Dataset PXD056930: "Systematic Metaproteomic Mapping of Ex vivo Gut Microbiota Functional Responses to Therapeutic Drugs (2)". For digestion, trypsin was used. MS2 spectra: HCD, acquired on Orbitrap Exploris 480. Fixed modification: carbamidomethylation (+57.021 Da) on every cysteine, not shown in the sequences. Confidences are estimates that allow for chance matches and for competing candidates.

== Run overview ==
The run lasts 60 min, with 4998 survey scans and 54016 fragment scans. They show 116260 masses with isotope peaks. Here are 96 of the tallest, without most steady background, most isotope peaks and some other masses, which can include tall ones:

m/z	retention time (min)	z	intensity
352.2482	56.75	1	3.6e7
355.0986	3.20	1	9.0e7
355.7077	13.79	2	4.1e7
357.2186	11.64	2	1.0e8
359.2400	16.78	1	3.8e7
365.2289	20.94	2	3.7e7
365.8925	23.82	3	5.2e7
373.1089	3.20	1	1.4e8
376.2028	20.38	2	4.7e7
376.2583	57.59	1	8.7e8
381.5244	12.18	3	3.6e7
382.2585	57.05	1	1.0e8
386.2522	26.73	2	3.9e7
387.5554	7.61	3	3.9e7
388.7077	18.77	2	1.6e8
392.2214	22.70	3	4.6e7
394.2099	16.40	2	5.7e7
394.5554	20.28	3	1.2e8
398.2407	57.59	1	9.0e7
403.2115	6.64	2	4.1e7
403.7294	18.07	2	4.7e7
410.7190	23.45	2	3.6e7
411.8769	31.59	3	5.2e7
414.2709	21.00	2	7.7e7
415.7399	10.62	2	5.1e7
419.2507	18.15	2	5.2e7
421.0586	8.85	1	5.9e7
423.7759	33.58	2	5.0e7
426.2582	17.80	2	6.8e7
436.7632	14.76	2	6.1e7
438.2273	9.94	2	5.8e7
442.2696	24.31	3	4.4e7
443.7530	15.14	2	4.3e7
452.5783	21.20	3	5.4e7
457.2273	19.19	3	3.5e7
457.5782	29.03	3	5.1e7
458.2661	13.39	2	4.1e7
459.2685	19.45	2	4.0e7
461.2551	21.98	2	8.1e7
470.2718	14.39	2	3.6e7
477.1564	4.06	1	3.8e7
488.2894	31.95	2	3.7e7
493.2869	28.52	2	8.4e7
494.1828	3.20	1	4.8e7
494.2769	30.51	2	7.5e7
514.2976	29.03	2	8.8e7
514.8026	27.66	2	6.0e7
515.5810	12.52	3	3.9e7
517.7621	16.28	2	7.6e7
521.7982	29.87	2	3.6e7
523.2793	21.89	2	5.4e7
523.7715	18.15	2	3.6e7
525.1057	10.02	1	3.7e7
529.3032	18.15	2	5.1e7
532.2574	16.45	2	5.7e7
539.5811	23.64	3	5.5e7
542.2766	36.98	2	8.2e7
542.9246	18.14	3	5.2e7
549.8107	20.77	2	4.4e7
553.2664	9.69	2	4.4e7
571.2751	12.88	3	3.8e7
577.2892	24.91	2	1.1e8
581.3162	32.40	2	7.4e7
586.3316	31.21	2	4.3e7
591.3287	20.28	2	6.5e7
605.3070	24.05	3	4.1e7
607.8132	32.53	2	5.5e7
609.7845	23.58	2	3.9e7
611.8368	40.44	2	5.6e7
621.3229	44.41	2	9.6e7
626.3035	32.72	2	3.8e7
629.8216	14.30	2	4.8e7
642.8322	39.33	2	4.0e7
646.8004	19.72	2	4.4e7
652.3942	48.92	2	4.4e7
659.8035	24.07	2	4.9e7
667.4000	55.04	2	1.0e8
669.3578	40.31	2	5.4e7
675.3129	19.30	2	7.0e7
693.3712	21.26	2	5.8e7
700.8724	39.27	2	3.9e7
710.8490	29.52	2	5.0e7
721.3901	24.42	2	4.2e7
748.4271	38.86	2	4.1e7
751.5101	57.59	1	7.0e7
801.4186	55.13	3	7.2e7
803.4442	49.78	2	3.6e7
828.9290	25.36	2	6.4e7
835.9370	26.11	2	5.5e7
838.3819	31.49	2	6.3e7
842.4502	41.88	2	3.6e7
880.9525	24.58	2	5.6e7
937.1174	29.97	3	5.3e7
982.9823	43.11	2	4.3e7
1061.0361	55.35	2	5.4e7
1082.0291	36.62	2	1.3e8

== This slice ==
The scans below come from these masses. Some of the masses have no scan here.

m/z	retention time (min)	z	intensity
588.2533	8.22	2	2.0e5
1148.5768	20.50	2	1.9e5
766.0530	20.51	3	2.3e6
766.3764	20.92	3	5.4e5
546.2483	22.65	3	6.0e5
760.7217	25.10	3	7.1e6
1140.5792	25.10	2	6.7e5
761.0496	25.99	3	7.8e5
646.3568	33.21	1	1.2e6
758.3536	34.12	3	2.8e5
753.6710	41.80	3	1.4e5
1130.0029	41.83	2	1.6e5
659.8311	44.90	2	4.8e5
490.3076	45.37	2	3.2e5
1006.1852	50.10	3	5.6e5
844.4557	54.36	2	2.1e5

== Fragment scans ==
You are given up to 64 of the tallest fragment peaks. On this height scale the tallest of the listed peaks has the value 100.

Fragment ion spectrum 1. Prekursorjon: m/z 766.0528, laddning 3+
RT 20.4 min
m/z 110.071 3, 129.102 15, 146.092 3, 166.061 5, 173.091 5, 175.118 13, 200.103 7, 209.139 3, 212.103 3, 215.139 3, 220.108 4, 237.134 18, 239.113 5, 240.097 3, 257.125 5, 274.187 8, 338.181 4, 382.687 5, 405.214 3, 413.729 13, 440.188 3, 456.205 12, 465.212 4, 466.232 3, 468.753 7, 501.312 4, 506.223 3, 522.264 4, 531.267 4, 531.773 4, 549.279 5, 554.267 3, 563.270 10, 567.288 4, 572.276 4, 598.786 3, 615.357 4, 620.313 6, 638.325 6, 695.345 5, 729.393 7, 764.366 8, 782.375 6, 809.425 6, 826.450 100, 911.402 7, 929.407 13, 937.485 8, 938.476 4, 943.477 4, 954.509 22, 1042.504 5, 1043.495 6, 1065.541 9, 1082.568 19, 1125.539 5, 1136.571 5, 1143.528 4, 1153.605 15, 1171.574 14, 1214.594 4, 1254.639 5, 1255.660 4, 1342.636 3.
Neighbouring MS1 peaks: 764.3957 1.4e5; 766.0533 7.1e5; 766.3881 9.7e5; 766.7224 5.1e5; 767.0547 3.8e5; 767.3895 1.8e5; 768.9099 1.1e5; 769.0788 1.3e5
Peptide call: VHTQTAGSM[Oxidation]LTAQQPNNNIVR, 0.99
Labelled peaks:
m/z 110.071 3 [Imm-H], 129.102 15 [?], 146.092 3 [?], 166.061 5 [?], 173.091 5 [internal TA], 175.118 13 [y1], 200.103 7 [internal AQ], 209.139 3 [a2], 212.103 3 [internal PN], 215.139 3 [internal LT], 220.108 4 [?], 237.134 18 [b2], 239.113 5 [internal HT], 240.097 3 [?], 257.125 5 [internal QQ], 274.187 8 [y2], 338.181 4 [b3], 382.687 5 [b8-H2O++], 405.214 3 [y7-NH3++], 413.729 13 [y7++], 440.188 3 [internal PNNN], 456.205 12 [b9-H2O++], 465.212 4 [b9++], 466.232 3 [?], 468.753 7 [?], 501.312 4 [y4], 506.223 3 [?], 522.264 4 [?], 531.267 4 [?], 531.773 4 [?], 549.279 5 [b5-H2O], 554.267 3 [?], 563.270 10 [b11-H2O++], 567.288 4 [b5], 572.276 4 [b11++], 598.786 3 [b12-H2O++], 615.357 4 [y5], 620.313 6 [b6-H2O], 638.325 6 [b6], 695.345 5 [b7], 729.393 7 [y6], 764.366 8 [b8-H2O], 782.375 6 [b8], 809.425 6 [y7-NH3], 826.450 100 [y7], 911.402 7 [b9-H2O], 929.407 13 [b9], 937.485 8 [y8-NH3], 938.476 4 [?], 943.477 4 [?], 954.509 22 [y8], 1042.504 5 [b10], 1043.495 6 [?], 1065.541 9 [y9-NH3], 1082.568 19 [y9], 1125.539 5 [b11-H2O], 1136.571 5 [y10-NH3], 1143.528 4 [?], 1153.605 15 [y10], 1171.574 14 [?], 1214.594 4 [b12], 1254.639 5 [y11], 1255.660 4 [?], 1342.636 3 [b13].

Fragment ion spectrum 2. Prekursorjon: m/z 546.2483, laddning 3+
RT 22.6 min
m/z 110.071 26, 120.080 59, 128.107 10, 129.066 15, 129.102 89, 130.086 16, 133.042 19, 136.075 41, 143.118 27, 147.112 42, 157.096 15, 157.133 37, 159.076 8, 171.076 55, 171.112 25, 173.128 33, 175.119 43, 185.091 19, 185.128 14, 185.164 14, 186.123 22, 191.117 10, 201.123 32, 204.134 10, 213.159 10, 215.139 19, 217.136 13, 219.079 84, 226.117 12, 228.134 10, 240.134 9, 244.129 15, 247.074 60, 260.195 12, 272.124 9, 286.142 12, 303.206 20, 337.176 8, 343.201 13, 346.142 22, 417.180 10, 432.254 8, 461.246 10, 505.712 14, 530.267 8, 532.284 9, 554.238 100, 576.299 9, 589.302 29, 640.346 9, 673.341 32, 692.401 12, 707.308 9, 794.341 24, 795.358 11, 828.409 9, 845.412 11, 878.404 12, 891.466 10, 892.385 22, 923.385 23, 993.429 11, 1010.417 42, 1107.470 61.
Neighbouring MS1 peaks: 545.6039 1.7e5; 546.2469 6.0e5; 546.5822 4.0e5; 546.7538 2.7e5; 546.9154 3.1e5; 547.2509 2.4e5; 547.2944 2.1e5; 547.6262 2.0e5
Peptide call: DMVAIPSESCDEKR, 0.99
Labelled peaks:
m/z 110.071 26 [?], 120.080 59 [?], 128.107 10 [?], 129.066 15 [?], 129.102 89 [?], 130.086 16 [?], 133.042 19 [Imm-C(cam)], 136.075 41 [?], 143.118 27 [?], 147.112 42 [?], 157.096 15 [?], 157.133 37 [?], 159.076 8 [?], 171.076 55 [?], 171.112 25 [?], 173.128 33 [?], 175.119 43 [y1], 185.091 19 [?], 185.128 14 [?], 185.164 14 [?], 186.123 22 [?], 191.117 10 [?], 201.123 32 [?], 204.134 10 [?], 213.159 10 [?], 215.139 19 [?], 217.136 13 [?], 219.079 84 [a2], 226.117 12 [?], 228.134 10 [?], 240.134 9 [?], 244.129 15 [?], 247.074 60 [b2], 260.195 12 [?], 272.124 9 [?], 286.142 12 [?], 303.206 20 [?], 337.176 8 [?], 343.201 13 [?], 346.142 22 [b3], 417.180 10 [b4], 432.254 8 [y3], 461.246 10 [?], 505.712 14 [y8++], 530.267 8 [b5], 532.284 9 [?], 554.238 100 [y9++], 576.299 9 [?], 589.302 29 [?], 640.346 9 [?], 673.341 32 [?], 692.401 12 [?], 707.308 9 [y5], 794.341 24 [y6], 795.358 11 [?], 828.409 9 [?], 845.412 11 [?], 878.404 12 [?], 891.466 10 [?], 892.385 22 [?], 923.385 23 [y7], 993.429 11 [?], 1010.417 42 [y8], 1107.470 61 [y9].

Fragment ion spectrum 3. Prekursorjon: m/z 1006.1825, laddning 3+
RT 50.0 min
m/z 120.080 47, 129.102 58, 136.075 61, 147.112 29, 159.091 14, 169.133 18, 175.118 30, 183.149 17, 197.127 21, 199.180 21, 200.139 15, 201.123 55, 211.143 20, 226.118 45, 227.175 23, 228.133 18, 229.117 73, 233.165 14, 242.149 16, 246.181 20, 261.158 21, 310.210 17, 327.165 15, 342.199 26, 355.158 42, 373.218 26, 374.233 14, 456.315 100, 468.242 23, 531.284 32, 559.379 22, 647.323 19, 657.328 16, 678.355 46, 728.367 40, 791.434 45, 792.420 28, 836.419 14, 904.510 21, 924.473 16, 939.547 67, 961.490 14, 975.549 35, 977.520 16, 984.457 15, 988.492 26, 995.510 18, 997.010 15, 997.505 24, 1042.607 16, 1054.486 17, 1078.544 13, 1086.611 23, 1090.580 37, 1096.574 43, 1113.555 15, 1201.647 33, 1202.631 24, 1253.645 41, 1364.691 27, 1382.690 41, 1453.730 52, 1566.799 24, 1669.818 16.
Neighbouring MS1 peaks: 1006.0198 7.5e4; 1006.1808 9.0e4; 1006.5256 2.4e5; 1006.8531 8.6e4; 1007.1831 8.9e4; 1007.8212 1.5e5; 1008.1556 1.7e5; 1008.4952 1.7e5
Peptide call: AGGKTQNAPVATPQELAEYDAIIFGTPTR, 0.99
Labelled peaks:
m/z 120.080 47 [Imm-F], 129.102 58 [?], 136.075 61 [Imm-Y], 147.112 29 [?], 159.091 14 [?], 169.133 18 [internal PV-CO], 175.118 30 [y1], 183.149 17 [?], 197.127 21 [internal PV], 199.180 21 [internal II-CO], 200.139 15 [?], 201.123 55 [?], 211.143 20 [?], 226.118 45 [internal PQ], 227.175 23 [internal II], 228.133 18 [?], 229.117 73 [?], 233.165 14 [internal IF-CO], 242.149 16 [?], 246.181 20 [?], 261.158 21 [internal IF], 310.210 17 [?], 327.165 15 [internal TPQ], 342.199 26 [?], 355.158 42 [internal PQE], 373.218 26 [y3], 374.233 14 [?], 456.315 100 [?], 468.242 23 [internal PQEL], 531.284 32 [y5], 559.379 22 [?], 647.323 19 [?], 657.328 16 [b7], 678.355 46 [y6], 728.367 40 [b8], 791.434 45 [y7], 792.420 28 [?], 836.419 14 [?], 904.510 21 [y8], 924.473 16 [b10], 939.547 67 [?], 961.490 14 [?], 975.549 35 [y9], 977.520 16 [b11-H2O], 984.457 15 [?], 988.492 26 [?], 995.510 18 [b11], 997.010 15 [?], 997.505 24 [?], 1042.607 16 [?], 1054.486 17 [?], 1078.544 13 [b12-H2O], 1086.611 23 [?], 1090.580 37 [y10], 1096.574 43 [b12], 1113.555 15 [b22++], 1201.647 33 [?], 1202.631 24 [?], 1253.645 41 [y11], 1364.691 27 [y12-H2O], 1382.690 41 [y12], 1453.730 52 [y13], 1566.799 24 [y14], 1669.818 16 [?].

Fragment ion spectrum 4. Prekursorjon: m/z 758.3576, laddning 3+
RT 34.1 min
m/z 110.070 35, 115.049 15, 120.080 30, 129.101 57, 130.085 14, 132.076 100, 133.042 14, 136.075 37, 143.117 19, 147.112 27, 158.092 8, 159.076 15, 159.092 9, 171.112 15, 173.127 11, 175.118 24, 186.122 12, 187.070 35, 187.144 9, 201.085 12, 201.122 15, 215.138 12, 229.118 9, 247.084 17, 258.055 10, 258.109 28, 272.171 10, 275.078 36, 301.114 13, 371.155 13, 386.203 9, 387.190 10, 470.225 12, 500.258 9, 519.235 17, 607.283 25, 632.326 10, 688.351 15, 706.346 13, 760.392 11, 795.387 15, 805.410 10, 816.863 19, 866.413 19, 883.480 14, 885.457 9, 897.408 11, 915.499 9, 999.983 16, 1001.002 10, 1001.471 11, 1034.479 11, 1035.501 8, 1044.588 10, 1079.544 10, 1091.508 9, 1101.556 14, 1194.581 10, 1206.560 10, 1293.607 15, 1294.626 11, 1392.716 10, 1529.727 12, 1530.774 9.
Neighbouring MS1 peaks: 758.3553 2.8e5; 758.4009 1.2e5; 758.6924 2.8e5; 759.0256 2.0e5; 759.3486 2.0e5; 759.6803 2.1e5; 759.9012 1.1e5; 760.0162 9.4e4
Peptide call: NCPSDAVHVVDNVAYIDQEK, 0.99
Labelled peaks:
m/z 110.070 35 [Imm-H], 115.049 15 [?], 120.080 30 [?], 129.101 57 [y1-H2O], 130.085 14 [y1-NH3], 132.076 100 [?], 133.042 14 [Imm-C(cam)], 136.075 37 [Imm-Y], 143.117 19 [?], 147.112 27 [y1], 158.092 8 [?], 159.076 15 [?], 159.092 9 [?], 171.112 15 [?], 173.127 11 [?], 175.118 24 [?], 186.122 12 [?], 187.070 35 [?], 187.144 9 [?], 201.085 12 [?], 201.122 15 [?], 215.138 12 [?], 229.118 9 [?], 247.084 17 [a2], 258.055 10 [b2-NH3], 258.109 28 [?], 272.171 10 [?], 275.078 36 [b2], 301.114 13 [?], 371.155 13 [internal PSDA], 386.203 9 [y3-H2O], 387.190 10 [y3-NH3], 470.225 12 [?], 500.258 9 [?], 519.235 17 [y4], 607.283 25 [?], 632.326 10 [y5], 688.351 15 [y12-NH3++], 706.346 13 [?], 760.392 11 [?], 795.387 15 [y6], 805.410 10 [?], 816.863 19 [?], 866.413 19 [y7], 883.480 14 [?], 885.457 9 [?], 897.408 11 [?], 915.499 9 [?], 999.983 16 [y18++], 1001.002 10 [?], 1001.471 11 [?], 1034.479 11 [?], 1035.501 8 [?], 1044.588 10 [?], 1079.544 10 [y9], 1091.508 9 [?], 1101.556 14 [?], 1194.581 10 [y10], 1206.560 10 [?], 1293.607 15 [y11], 1294.626 11 [?], 1392.716 10 [y12], 1529.727 12 [y13], 1530.774 9 [?].

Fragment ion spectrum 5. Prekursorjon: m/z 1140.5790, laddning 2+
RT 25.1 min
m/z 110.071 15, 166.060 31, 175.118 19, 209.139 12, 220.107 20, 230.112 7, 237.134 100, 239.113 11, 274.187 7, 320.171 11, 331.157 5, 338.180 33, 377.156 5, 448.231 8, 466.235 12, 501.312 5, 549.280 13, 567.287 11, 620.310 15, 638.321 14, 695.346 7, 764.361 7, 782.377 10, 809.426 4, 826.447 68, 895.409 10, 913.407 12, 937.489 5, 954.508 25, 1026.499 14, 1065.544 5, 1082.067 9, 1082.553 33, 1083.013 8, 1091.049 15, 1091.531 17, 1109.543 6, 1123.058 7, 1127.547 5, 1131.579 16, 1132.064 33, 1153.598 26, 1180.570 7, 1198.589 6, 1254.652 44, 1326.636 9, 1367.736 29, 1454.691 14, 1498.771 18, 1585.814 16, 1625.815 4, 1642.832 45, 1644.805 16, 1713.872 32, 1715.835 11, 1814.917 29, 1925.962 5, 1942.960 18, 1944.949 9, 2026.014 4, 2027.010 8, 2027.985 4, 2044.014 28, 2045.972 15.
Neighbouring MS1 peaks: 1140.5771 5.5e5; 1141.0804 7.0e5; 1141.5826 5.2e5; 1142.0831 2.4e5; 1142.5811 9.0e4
Compared with scan 1, the neutral mass is about 15.99 Da lighter. Recurring here: scan 1's y1, y2, y4, y7, y8, y9, y10 and y11. Shifted by that mass: scan 1's b9 to 913.407, b10 to 1026.499, b12 to 1198.589, b13 to 1326.636.
Peptide call: VHTQTAGSMLTAQQPNNNIVR, 0.99
Labelled peaks:
m/z 110.071 15 [Imm-H], 166.060 31 [?], 175.118 19 [y1], 209.139 12 [a2], 220.107 20 [?], 230.112 7 [internal TQ], 237.134 100 [b2], 239.113 11 [internal HT], 274.187 7 [y2], 320.171 11 [b3-H2O], 331.157 5 [internal TQT], 338.180 33 [b3], 377.156 5 [?], 448.231 8 [b4-H2O], 466.235 12 [b4], 501.312 5 [y4], 549.280 13 [b5-H2O], 567.287 11 [b5], 620.310 15 [b6-H2O], 638.321 14 [b6], 695.346 7 [b7], 764.361 7 [b8-H2O], 782.377 10 [b8], 809.426 4 [y7-NH3], 826.447 68 [y7], 895.409 10 [b9-H2O], 913.407 12 [b9], 937.489 5 [y8-NH3], 954.508 25 [y8], 1026.499 14 [b10], 1065.544 5 [y9-NH3], 1082.067 9 [?], 1082.553 33 [y9], 1083.013 8 [?], 1091.049 15 [y20++], 1091.531 17 [?], 1109.543 6 [b11-H2O], 1123.058 7 [?], 1127.547 5 [b11], 1131.579 16 [precursor-H2O++], 1132.064 33 [precursor-NH3++], 1153.598 26 [y10], 1180.570 7 [b12-H2O], 1198.589 6 [b12], 1254.652 44 [y11], 1326.636 9 [b13], 1367.736 29 [y12], 1454.691 14 [b14], 1498.771 18 [y13], 1585.814 16 [y14], 1625.815 4 [y15-NH3], 1642.832 45 [y15], 1644.805 16 [?], 1713.872 32 [y16], 1715.835 11 [?], 1814.917 29 [y17], 1925.962 5 [y18-NH3], 1942.960 18 [y18], 1944.949 9 [?], 2026.014 4 [y19-H2O], 2027.010 8 [y19-NH3], 2027.985 4 [?], 2044.014 28 [y19], 2045.972 15 [?].

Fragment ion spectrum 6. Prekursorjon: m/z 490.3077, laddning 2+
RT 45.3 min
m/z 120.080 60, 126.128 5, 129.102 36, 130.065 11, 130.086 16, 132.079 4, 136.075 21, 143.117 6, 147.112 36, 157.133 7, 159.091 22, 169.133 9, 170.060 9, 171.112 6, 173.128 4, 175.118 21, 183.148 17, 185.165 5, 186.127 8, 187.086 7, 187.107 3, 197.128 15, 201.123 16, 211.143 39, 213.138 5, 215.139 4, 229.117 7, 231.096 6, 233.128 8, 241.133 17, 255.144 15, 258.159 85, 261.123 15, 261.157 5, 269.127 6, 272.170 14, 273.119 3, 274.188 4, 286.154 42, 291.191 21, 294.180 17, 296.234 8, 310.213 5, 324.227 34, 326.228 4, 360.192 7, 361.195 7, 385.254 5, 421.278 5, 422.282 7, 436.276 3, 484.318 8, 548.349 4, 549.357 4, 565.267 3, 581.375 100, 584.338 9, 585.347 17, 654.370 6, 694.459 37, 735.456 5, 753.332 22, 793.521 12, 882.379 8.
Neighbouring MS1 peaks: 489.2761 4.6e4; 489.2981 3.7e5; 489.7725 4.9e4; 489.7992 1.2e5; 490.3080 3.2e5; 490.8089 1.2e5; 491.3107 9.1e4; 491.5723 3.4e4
Peptide call: WVIPVIPR, 0.99
Labelled peaks:
m/z 120.080 60 [?], 126.128 5 [?], 129.102 36 [?], 130.065 11 [?], 130.086 16 [?], 132.079 4 [?], 136.075 21 [?], 143.117 6 [?], 147.112 36 [?], 157.133 7 [?], 159.091 22 [Imm-W], 169.133 9 [?], 170.060 9 [?], 171.112 6 [?], 173.128 4 [?], 175.118 21 [y1], 183.148 17 [?], 185.165 5 [?], 186.127 8 [?], 187.086 7 [?], 187.107 3 [?], 197.128 15 [?], 201.123 16 [?], 211.143 39 [?], 213.138 5 [?], 215.139 4 [?], 229.117 7 [?], 231.096 6 [?], 233.128 8 [?], 241.133 17 [?], 255.144 15 [y2-NH3], 258.159 85 [a2], 261.123 15 [?], 261.157 5 [?], 269.127 6 [?], 272.170 14 [y2], 273.119 3 [?], 274.188 4 [?], 286.154 42 [b2], 291.191 21 [y5++], 294.180 17 [?], 296.234 8 [?], 310.213 5 [internal VIP], 324.227 34 [?], 326.228 4 [?], 360.192 7 [?], 361.195 7 [?], 385.254 5 [y3], 421.278 5 [?], 422.282 7 [?], 436.276 3 [?], 484.318 8 [y4], 548.349 4 [?], 549.357 4 [?], 565.267 3 [?], 581.375 100 [y5], 584.338 9 [?], 585.347 17 [?], 654.370 6 [?], 694.459 37 [y6], 735.456 5 [?], 753.332 22 [?], 793.521 12 [y7], 882.379 8 [?].

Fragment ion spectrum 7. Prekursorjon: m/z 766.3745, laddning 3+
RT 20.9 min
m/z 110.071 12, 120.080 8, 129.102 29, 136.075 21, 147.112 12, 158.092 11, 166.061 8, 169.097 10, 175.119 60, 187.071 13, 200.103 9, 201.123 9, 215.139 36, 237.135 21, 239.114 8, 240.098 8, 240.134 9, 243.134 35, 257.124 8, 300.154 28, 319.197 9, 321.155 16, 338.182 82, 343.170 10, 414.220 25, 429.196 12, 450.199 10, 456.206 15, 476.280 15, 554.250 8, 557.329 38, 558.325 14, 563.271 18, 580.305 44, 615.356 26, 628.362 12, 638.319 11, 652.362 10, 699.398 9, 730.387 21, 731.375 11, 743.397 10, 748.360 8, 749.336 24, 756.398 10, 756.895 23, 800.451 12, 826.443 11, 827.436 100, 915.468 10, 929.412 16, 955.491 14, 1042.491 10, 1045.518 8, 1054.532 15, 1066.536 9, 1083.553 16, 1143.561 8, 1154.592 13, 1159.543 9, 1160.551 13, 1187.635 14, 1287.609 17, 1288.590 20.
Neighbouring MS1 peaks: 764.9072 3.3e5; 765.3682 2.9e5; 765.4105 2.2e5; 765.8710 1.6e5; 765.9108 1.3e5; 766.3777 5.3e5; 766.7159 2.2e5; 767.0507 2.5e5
Relative to scan 1, this peptide measures about 0.97 Da heavier. Recurring here: scan 1's b2, b3, b6, b9, b10, y1 and y5. Moved by the same mass, divided by the ion's charge: that scan's y7++ to 414.220, y8 to 955.491, y9 to 1083.553, y10 to 1154.592.
Peptide call: VHTQTAGSM[Oxidation]LTAQQPN[Deamidated]NNIVR, 0.85
Labelled peaks:
m/z 110.071 12 [Imm-H], 120.080 8 [?], 129.102 29 [?], 136.075 21 [?], 147.112 12 [?], 158.092 11 [y1-NH3], 166.061 8 [?], 169.097 10 [?], 175.119 60 [y1], 187.071 13 [?], 200.103 9 [internal AQ], 201.123 9 [?], 215.139 36 [internal LT], 237.135 21 [b2], 239.114 8 [internal HT], 240.098 8 [?], 240.134 9 [?], 243.134 35 [?], 257.124 8 [internal QQ], 300.154 28 [?], 319.197 9 [?], 321.155 16 [?], 338.182 82 [b3], 343.170 10 [?], 414.220 25 [y7++], 429.196 12 [?], 450.199 10 [?], 456.206 15 [b9-H2O++], 476.280 15 [?], 554.250 8 [?], 557.329 38 [?], 558.325 14 [?], 563.271 18 [b11-H2O++], 580.305 44 [?], 615.356 26 [y5], 628.362 12 [?], 638.319 11 [b6], 652.362 10 [?], 699.398 9 [?], 730.387 21 [y6], 731.375 11 [?], 743.397 10 [?], 748.360 8 [?], 749.336 24 [?], 756.398 10 [?], 756.895 23 [?], 800.451 12 [?], 826.443 11 [?], 827.436 100 [y7], 915.468 10 [?], 929.412 16 [b9], 955.491 14 [y8], 1042.491 10 [b10], 1045.518 8 [?], 1054.532 15 [?], 1066.536 9 [y9-NH3], 1083.553 16 [y9], 1143.561 8 [?], 1154.592 13 [y10], 1159.543 9 [?], 1160.551 13 [?], 1187.635 14 [?], 1287.609 17 [?], 1288.590 20 [?].

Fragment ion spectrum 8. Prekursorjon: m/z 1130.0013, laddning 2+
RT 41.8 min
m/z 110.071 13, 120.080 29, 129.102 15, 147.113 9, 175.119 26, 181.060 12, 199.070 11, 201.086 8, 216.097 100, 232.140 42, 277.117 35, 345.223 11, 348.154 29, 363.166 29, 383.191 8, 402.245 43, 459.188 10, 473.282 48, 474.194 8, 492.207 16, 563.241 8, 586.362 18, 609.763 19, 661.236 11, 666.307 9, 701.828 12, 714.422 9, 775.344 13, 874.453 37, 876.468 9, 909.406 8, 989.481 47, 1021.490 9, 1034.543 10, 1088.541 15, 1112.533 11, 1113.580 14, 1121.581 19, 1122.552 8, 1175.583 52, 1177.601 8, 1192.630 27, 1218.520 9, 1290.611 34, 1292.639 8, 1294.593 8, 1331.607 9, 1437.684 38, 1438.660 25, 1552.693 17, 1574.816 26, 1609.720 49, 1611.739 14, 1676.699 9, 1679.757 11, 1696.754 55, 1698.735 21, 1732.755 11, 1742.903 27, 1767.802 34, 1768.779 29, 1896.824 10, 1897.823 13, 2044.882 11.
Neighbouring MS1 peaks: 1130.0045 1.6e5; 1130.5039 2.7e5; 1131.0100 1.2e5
Peptide call: SQFEASGDFDSVDCQIAGLGR, 0.99
Labelled peaks:
m/z 110.071 13 [?], 120.080 29 [Imm-F], 129.102 15 [?], 147.113 9 [?], 175.119 26 [y1], 181.060 12 [?], 199.070 11 [b2-NH3], 201.086 8 [internal EA], 216.097 100 [b2], 232.140 42 [y2], 277.117 35 [internal FE], 345.223 11 [y3], 348.154 29 [internal FEA], 363.166 29 [b3], 383.191 8 [?], 402.245 43 [y4], 459.188 10 [?], 473.282 48 [y5], 474.194 8 [b4-H2O], 492.207 16 [b4], 563.241 8 [b5], 586.362 18 [y6], 609.763 19 [?], 661.236 11 [?], 666.307 9 [?], 701.828 12 [?], 714.422 9 [y7], 775.344 13 [?], 874.453 37 [y8], 876.468 9 [?], 909.406 8 [?], 989.481 47 [y9], 1021.490 9 [?], 1034.543 10 [?], 1088.541 15 [y10], 1112.533 11 [?], 1113.580 14 [?], 1121.581 19 [?], 1122.552 8 [?], 1175.583 52 [y11], 1177.601 8 [?], 1192.630 27 [?], 1218.520 9 [?], 1290.611 34 [y12], 1292.639 8 [?], 1294.593 8 [?], 1331.607 9 [?], 1437.684 38 [y13], 1438.660 25 [?], 1552.693 17 [y14], 1574.816 26 [?], 1609.720 49 [y15], 1611.739 14 [?], 1676.699 9 [?], 1679.757 11 [?], 1696.754 55 [y16], 1698.735 21 [?], 1732.755 11 [?], 1742.903 27 [?], 1767.802 34 [y17], 1768.779 29 [?], 1896.824 10 [y18], 1897.823 13 [y18 M+1], 2044.882 11 [?].
Further peaks fit a co-eluting peptide: GEAFDPHQHQAIAM[Oxidation]VPAPEGVASGTVVEVFQR (3+), giving 1192.630 y11, 1218.520 b11, 1331.607 b12, 1574.816 y15, 1742.903 y17

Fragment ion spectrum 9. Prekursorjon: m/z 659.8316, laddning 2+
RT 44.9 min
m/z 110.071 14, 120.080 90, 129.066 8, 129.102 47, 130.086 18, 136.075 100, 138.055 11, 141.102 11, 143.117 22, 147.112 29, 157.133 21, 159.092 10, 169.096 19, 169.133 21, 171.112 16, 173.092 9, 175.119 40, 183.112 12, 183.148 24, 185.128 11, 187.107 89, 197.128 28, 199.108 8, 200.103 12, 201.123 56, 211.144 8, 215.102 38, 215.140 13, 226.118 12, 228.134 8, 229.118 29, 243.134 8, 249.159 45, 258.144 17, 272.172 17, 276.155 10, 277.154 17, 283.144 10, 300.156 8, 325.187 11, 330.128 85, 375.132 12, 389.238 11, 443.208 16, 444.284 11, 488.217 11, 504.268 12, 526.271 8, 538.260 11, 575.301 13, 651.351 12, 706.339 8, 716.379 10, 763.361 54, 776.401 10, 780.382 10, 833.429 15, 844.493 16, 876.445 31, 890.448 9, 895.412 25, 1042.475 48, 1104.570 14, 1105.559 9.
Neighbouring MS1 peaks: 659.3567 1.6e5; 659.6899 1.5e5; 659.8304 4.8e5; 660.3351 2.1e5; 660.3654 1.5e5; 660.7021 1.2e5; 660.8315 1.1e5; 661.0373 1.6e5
Peptide call: DVDLLGMADIEK, 0.99
Labelled peaks:
m/z 110.071 14 [?], 120.080 90 [?], 129.066 8 [?], 129.102 47 [y1-H2O], 130.086 18 [y1-NH3], 136.075 100 [?], 138.055 11 [?], 141.102 11 [?], 143.117 22 [?], 147.112 29 [y1], 157.133 21 [?], 159.092 10 [?], 169.096 19 [?], 169.133 21 [?], 171.112 16 [?], 173.092 9 [?], 175.119 40 [?], 183.112 12 [?], 183.148 24 [?], 185.128 11 [?], 187.107 89 [a2], 197.128 28 [?], 199.108 8 [?], 200.103 12 [?], 201.123 56 [?], 211.144 8 [?], 215.102 38 [b2], 215.140 13 [?], 226.118 12 [?], 228.134 8 [?], 229.118 29 [?], 243.134 8 [?], 249.159 45 [?], 258.144 17 [y2-H2O], 272.172 17 [?], 276.155 10 [y2], 277.154 17 [?], 283.144 10 [?], 300.156 8 [internal ADI], 325.187 11 [?], 330.128 85 [b3], 375.132 12 [internal GMAD], 389.238 11 [y3], 443.208 16 [b4], 444.284 11 [?], 488.217 11 [?], 504.268 12 [y4], 526.271 8 [?], 538.260 11 [?], 575.301 13 [y5], 651.351 12 [?], 706.339 8 [y6], 716.379 10 [?], 763.361 54 [y7], 776.401 10 [?], 780.382 10 [?], 833.429 15 [?], 844.493 16 [?], 876.445 31 [y8], 890.448 9 [?], 895.412 25 [?], 1042.475 48 [?], 1104.570 14 [?], 1105.559 9 [?].

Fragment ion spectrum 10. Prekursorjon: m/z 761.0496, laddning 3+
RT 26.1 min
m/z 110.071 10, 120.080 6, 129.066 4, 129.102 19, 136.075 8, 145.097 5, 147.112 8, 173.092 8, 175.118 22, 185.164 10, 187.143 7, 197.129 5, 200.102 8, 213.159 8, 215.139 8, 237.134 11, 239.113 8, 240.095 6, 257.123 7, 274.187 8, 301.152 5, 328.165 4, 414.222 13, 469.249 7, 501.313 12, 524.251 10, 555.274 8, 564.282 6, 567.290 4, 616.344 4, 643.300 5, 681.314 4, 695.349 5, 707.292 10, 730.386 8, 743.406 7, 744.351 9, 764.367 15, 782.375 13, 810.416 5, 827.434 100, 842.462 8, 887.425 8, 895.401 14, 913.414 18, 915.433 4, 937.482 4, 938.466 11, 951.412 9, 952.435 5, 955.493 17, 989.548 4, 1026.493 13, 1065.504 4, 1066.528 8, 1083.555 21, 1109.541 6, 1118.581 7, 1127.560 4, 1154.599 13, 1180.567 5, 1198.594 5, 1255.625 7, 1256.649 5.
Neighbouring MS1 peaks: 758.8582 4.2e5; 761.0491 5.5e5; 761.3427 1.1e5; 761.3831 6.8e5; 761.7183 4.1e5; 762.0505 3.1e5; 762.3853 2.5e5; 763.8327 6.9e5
Against scan 5, this peptide measures about 0.98 Da heavier. Recurring here: scan 5's b8, b9, b10, b11, b12, y1, y2 and y4. Moved by the same mass: scan 5's y7 to 827.434, y8 to 955.493, y9 to 1083.555, y10 to 1154.599, y11 to 1255.625.
Peptide call: VHTQTAGSMLTAQQPNN[Deamidated]NIVR, 0.90; VHTQTAGSMLTAQQPNNN[Deamidated]IVR, 0.05
Too few site-determining ions to place the modification firmly.
Labelled peaks (first sequence):
m/z 110.071 10 [Imm-H], 120.080 6 [?], 129.066 4 [internal AG], 129.102 19 [?], 136.075 8 [?], 145.097 5 [internal TA-CO], 147.112 8 [?], 173.092 8 [internal TA], 175.118 22 [y1], 185.164 10 [internal IV-CO], 187.143 7 [internal LT-CO], 197.129 5 [internal LT-H2O], 200.102 8 [internal AQ], 213.159 8 [internal IV], 215.139 8 [internal LT], 237.134 11 [b2], 239.113 8 [internal HT], 240.095 6 [?], 257.123 7 [internal QQ], 274.187 8 [y2], 301.152 5 [internal QTA], 328.165 4 [?], 414.222 13 [y7++], 469.249 7 [?], 501.313 12 [y4], 524.251 10 [?], 555.274 8 [b11-H2O++], 564.282 6 [b11++], 567.290 4 [b5], 616.344 4 [y5], 643.300 5 [?], 681.314 4 [?], 695.349 5 [b7], 707.292 10 [?], 730.386 8 [y6], 743.406 7 [?], 744.351 9 [?], 764.367 15 [b8-H2O], 782.375 13 [b8], 810.416 5 [y7-NH3], 827.434 100 [y7], 842.462 8 [?], 887.425 8 [?], 895.401 14 [b9-H2O], 913.414 18 [b9], 915.433 4 [?], 937.482 4 [?], 938.466 11 [y8-NH3], 951.412 9 [?], 952.435 5 [?], 955.493 17 [y8], 989.548 4 [?], 1026.493 13 [b10], 1065.504 4 [?], 1066.528 8 [y9-NH3], 1083.555 21 [y9], 1109.541 6 [b11-H2O], 1118.581 7 [?], 1127.560 4 [b11], 1154.599 13 [y10], 1180.567 5 [b12-H2O], 1198.594 5 [b12], 1255.625 7 [y11], 1256.649 5 [?].

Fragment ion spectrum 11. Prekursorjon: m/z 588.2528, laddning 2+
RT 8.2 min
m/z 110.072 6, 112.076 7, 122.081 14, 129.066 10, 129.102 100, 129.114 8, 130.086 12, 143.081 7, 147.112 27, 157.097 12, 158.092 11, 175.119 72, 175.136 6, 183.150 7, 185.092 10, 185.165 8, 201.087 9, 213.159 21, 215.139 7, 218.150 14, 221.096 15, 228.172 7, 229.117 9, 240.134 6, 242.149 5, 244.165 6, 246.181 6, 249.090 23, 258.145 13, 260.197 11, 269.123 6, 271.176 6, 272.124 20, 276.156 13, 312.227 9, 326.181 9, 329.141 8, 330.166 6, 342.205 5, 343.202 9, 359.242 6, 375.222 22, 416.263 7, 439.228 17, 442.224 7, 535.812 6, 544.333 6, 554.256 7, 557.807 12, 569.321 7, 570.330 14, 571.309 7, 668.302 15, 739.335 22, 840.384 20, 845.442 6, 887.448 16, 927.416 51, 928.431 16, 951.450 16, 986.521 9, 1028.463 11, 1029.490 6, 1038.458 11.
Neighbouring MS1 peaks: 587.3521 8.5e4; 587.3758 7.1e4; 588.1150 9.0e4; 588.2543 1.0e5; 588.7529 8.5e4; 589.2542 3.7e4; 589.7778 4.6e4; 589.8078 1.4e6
Peptide call: M[Oxidation]TSTANDTYR, 0.99
Labelled peaks:
m/z 110.072 6 [?], 112.076 7 [?], 122.081 14 [?], 129.066 10 [?], 129.102 100 [?], 129.114 8 [Imm-R], 130.086 12 [?], 143.081 7 [?], 147.112 27 [?], 157.097 12 [?], 158.092 11 [y1-NH3], 175.119 72 [y1], 175.136 6 [?], 183.150 7 [?], 185.092 10 [b2-CH4SO], 185.165 8 [?], 201.087 9 [?], 213.159 21 [?], 215.139 7 [?], 218.150 14 [?], 221.096 15 [a2], 228.172 7 [?], 229.117 9 [?], 240.134 6 [?], 242.149 5 [?], 244.165 6 [?], 246.181 6 [?], 249.090 23 [b2], 258.145 13 [?], 260.197 11 [?], 269.123 6 [?], 271.176 6 [?], 272.124 20 [b3-CH4SO], 276.156 13 [?], 312.227 9 [?], 326.181 9 [?], 329.141 8 [?], 330.166 6 [?], 342.205 5 [?], 343.202 9 [?], 359.242 6 [?], 375.222 22 [?], 416.263 7 [?], 439.228 17 [y3], 442.224 7 [?], 535.812 6 [?], 544.333 6 [?], 554.256 7 [y4], 557.807 12 [?], 569.321 7 [?], 570.330 14 [?], 571.309 7 [?], 668.302 15 [y5], 739.335 22 [y6], 840.384 20 [y7], 845.442 6 [?], 887.448 16 [?], 927.416 51 [y8], 928.431 16 [?], 951.450 16 [?], 986.521 9 [?], 1028.463 11 [y9], 1029.490 6 [?], 1038.458 11 [?].

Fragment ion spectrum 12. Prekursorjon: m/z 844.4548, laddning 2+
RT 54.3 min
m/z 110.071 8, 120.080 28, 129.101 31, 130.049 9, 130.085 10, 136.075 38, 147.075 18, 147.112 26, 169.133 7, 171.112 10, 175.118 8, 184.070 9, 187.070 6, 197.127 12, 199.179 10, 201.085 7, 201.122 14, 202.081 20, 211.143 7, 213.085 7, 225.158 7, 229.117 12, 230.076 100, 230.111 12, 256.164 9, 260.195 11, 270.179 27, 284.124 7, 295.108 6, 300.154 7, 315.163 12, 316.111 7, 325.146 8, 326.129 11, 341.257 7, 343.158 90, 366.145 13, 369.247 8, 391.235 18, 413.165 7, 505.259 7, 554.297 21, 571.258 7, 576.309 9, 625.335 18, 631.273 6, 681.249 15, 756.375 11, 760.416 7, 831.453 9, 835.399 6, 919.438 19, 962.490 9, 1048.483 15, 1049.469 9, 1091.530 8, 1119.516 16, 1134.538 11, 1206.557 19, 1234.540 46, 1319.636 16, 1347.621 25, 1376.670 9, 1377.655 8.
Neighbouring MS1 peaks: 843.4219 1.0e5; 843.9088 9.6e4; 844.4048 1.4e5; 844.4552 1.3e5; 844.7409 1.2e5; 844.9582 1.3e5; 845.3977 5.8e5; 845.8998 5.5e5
Peptide call: LGVVLDEMAAIAGDSVK, 0.99
Labelled peaks:
m/z 110.071 8 [?], 120.080 28 [?], 129.101 31 [y1-H2O], 130.049 9 [?], 130.085 10 [y1-NH3], 136.075 38 [?], 147.075 18 [?], 147.112 26 [y1], 169.133 7 [?], 171.112 10 [b2], 175.118 8 [?], 184.070 9 [?], 187.070 6 [?], 197.127 12 [?], 199.179 10 [?], 201.085 7 [?], 201.122 14 [?], 202.081 20 [?], 211.143 7 [?], 213.085 7 [?], 225.158 7 [?], 229.117 12 [?], 230.076 100 [?], 230.111 12 [?], 256.164 9 [?], 260.195 11 [?], 270.179 27 [b3], 284.124 7 [?], 295.108 6 [?], 300.154 7 [?], 315.163 12 [?], 316.111 7 [?], 325.146 8 [?], 326.129 11 [?], 341.257 7 [?], 343.158 90 [?], 366.145 13 [?], 369.247 8 [b4], 391.235 18 [?], 413.165 7 [?], 505.259 7 [y5], 554.297 21 [?], 571.258 7 [?], 576.309 9 [?], 625.335 18 [?], 631.273 6 [?], 681.249 15 [?], 756.375 11 [?], 760.416 7 [y8], 831.453 9 [y9], 835.399 6 [?], 919.438 19 [?], 962.490 9 [y10], 1048.483 15 [?], 1049.469 9 [?], 1091.530 8 [y11], 1119.516 16 [?], 1134.538 11 [?], 1206.557 19 [y12], 1234.540 46 [?], 1319.636 16 [y13], 1347.621 25 [?], 1376.670 9 [?], 1377.655 8 [?].

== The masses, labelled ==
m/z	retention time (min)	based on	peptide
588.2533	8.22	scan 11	M[Oxidation]TSTANDTYR
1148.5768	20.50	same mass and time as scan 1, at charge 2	VHTQTAGSM[Oxidation]LTAQQPNNNIVR
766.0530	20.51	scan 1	VHTQTAGSM[Oxidation]LTAQQPNNNIVR
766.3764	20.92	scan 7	VHTQTAGSM[Oxidation]LTAQQPN[Deamidated]NNIVR
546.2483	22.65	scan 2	DMVAIPSESCDEKR
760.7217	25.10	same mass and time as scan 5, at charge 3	VHTQTAGSMLTAQQPNNNIVR
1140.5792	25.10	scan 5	VHTQTAGSMLTAQQPNNNIVR
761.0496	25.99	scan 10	VHTQTAGSMLTAQQPNN[Deamidated]NIVR (site uncertain)
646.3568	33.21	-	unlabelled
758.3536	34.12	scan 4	NCPSDAVHVVDNVAYIDQEK
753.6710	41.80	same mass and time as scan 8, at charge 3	SQFEASGDFDSVDCQIAGLGR
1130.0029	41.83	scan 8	SQFEASGDFDSVDCQIAGLGR
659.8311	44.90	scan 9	DVDLLGMADIEK
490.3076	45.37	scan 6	WVIPVIPR
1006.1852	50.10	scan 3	AGGKTQNAPVATPQELAEYDAIIFGTPTR
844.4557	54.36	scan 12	LGVVLDEMAAIAGDSVK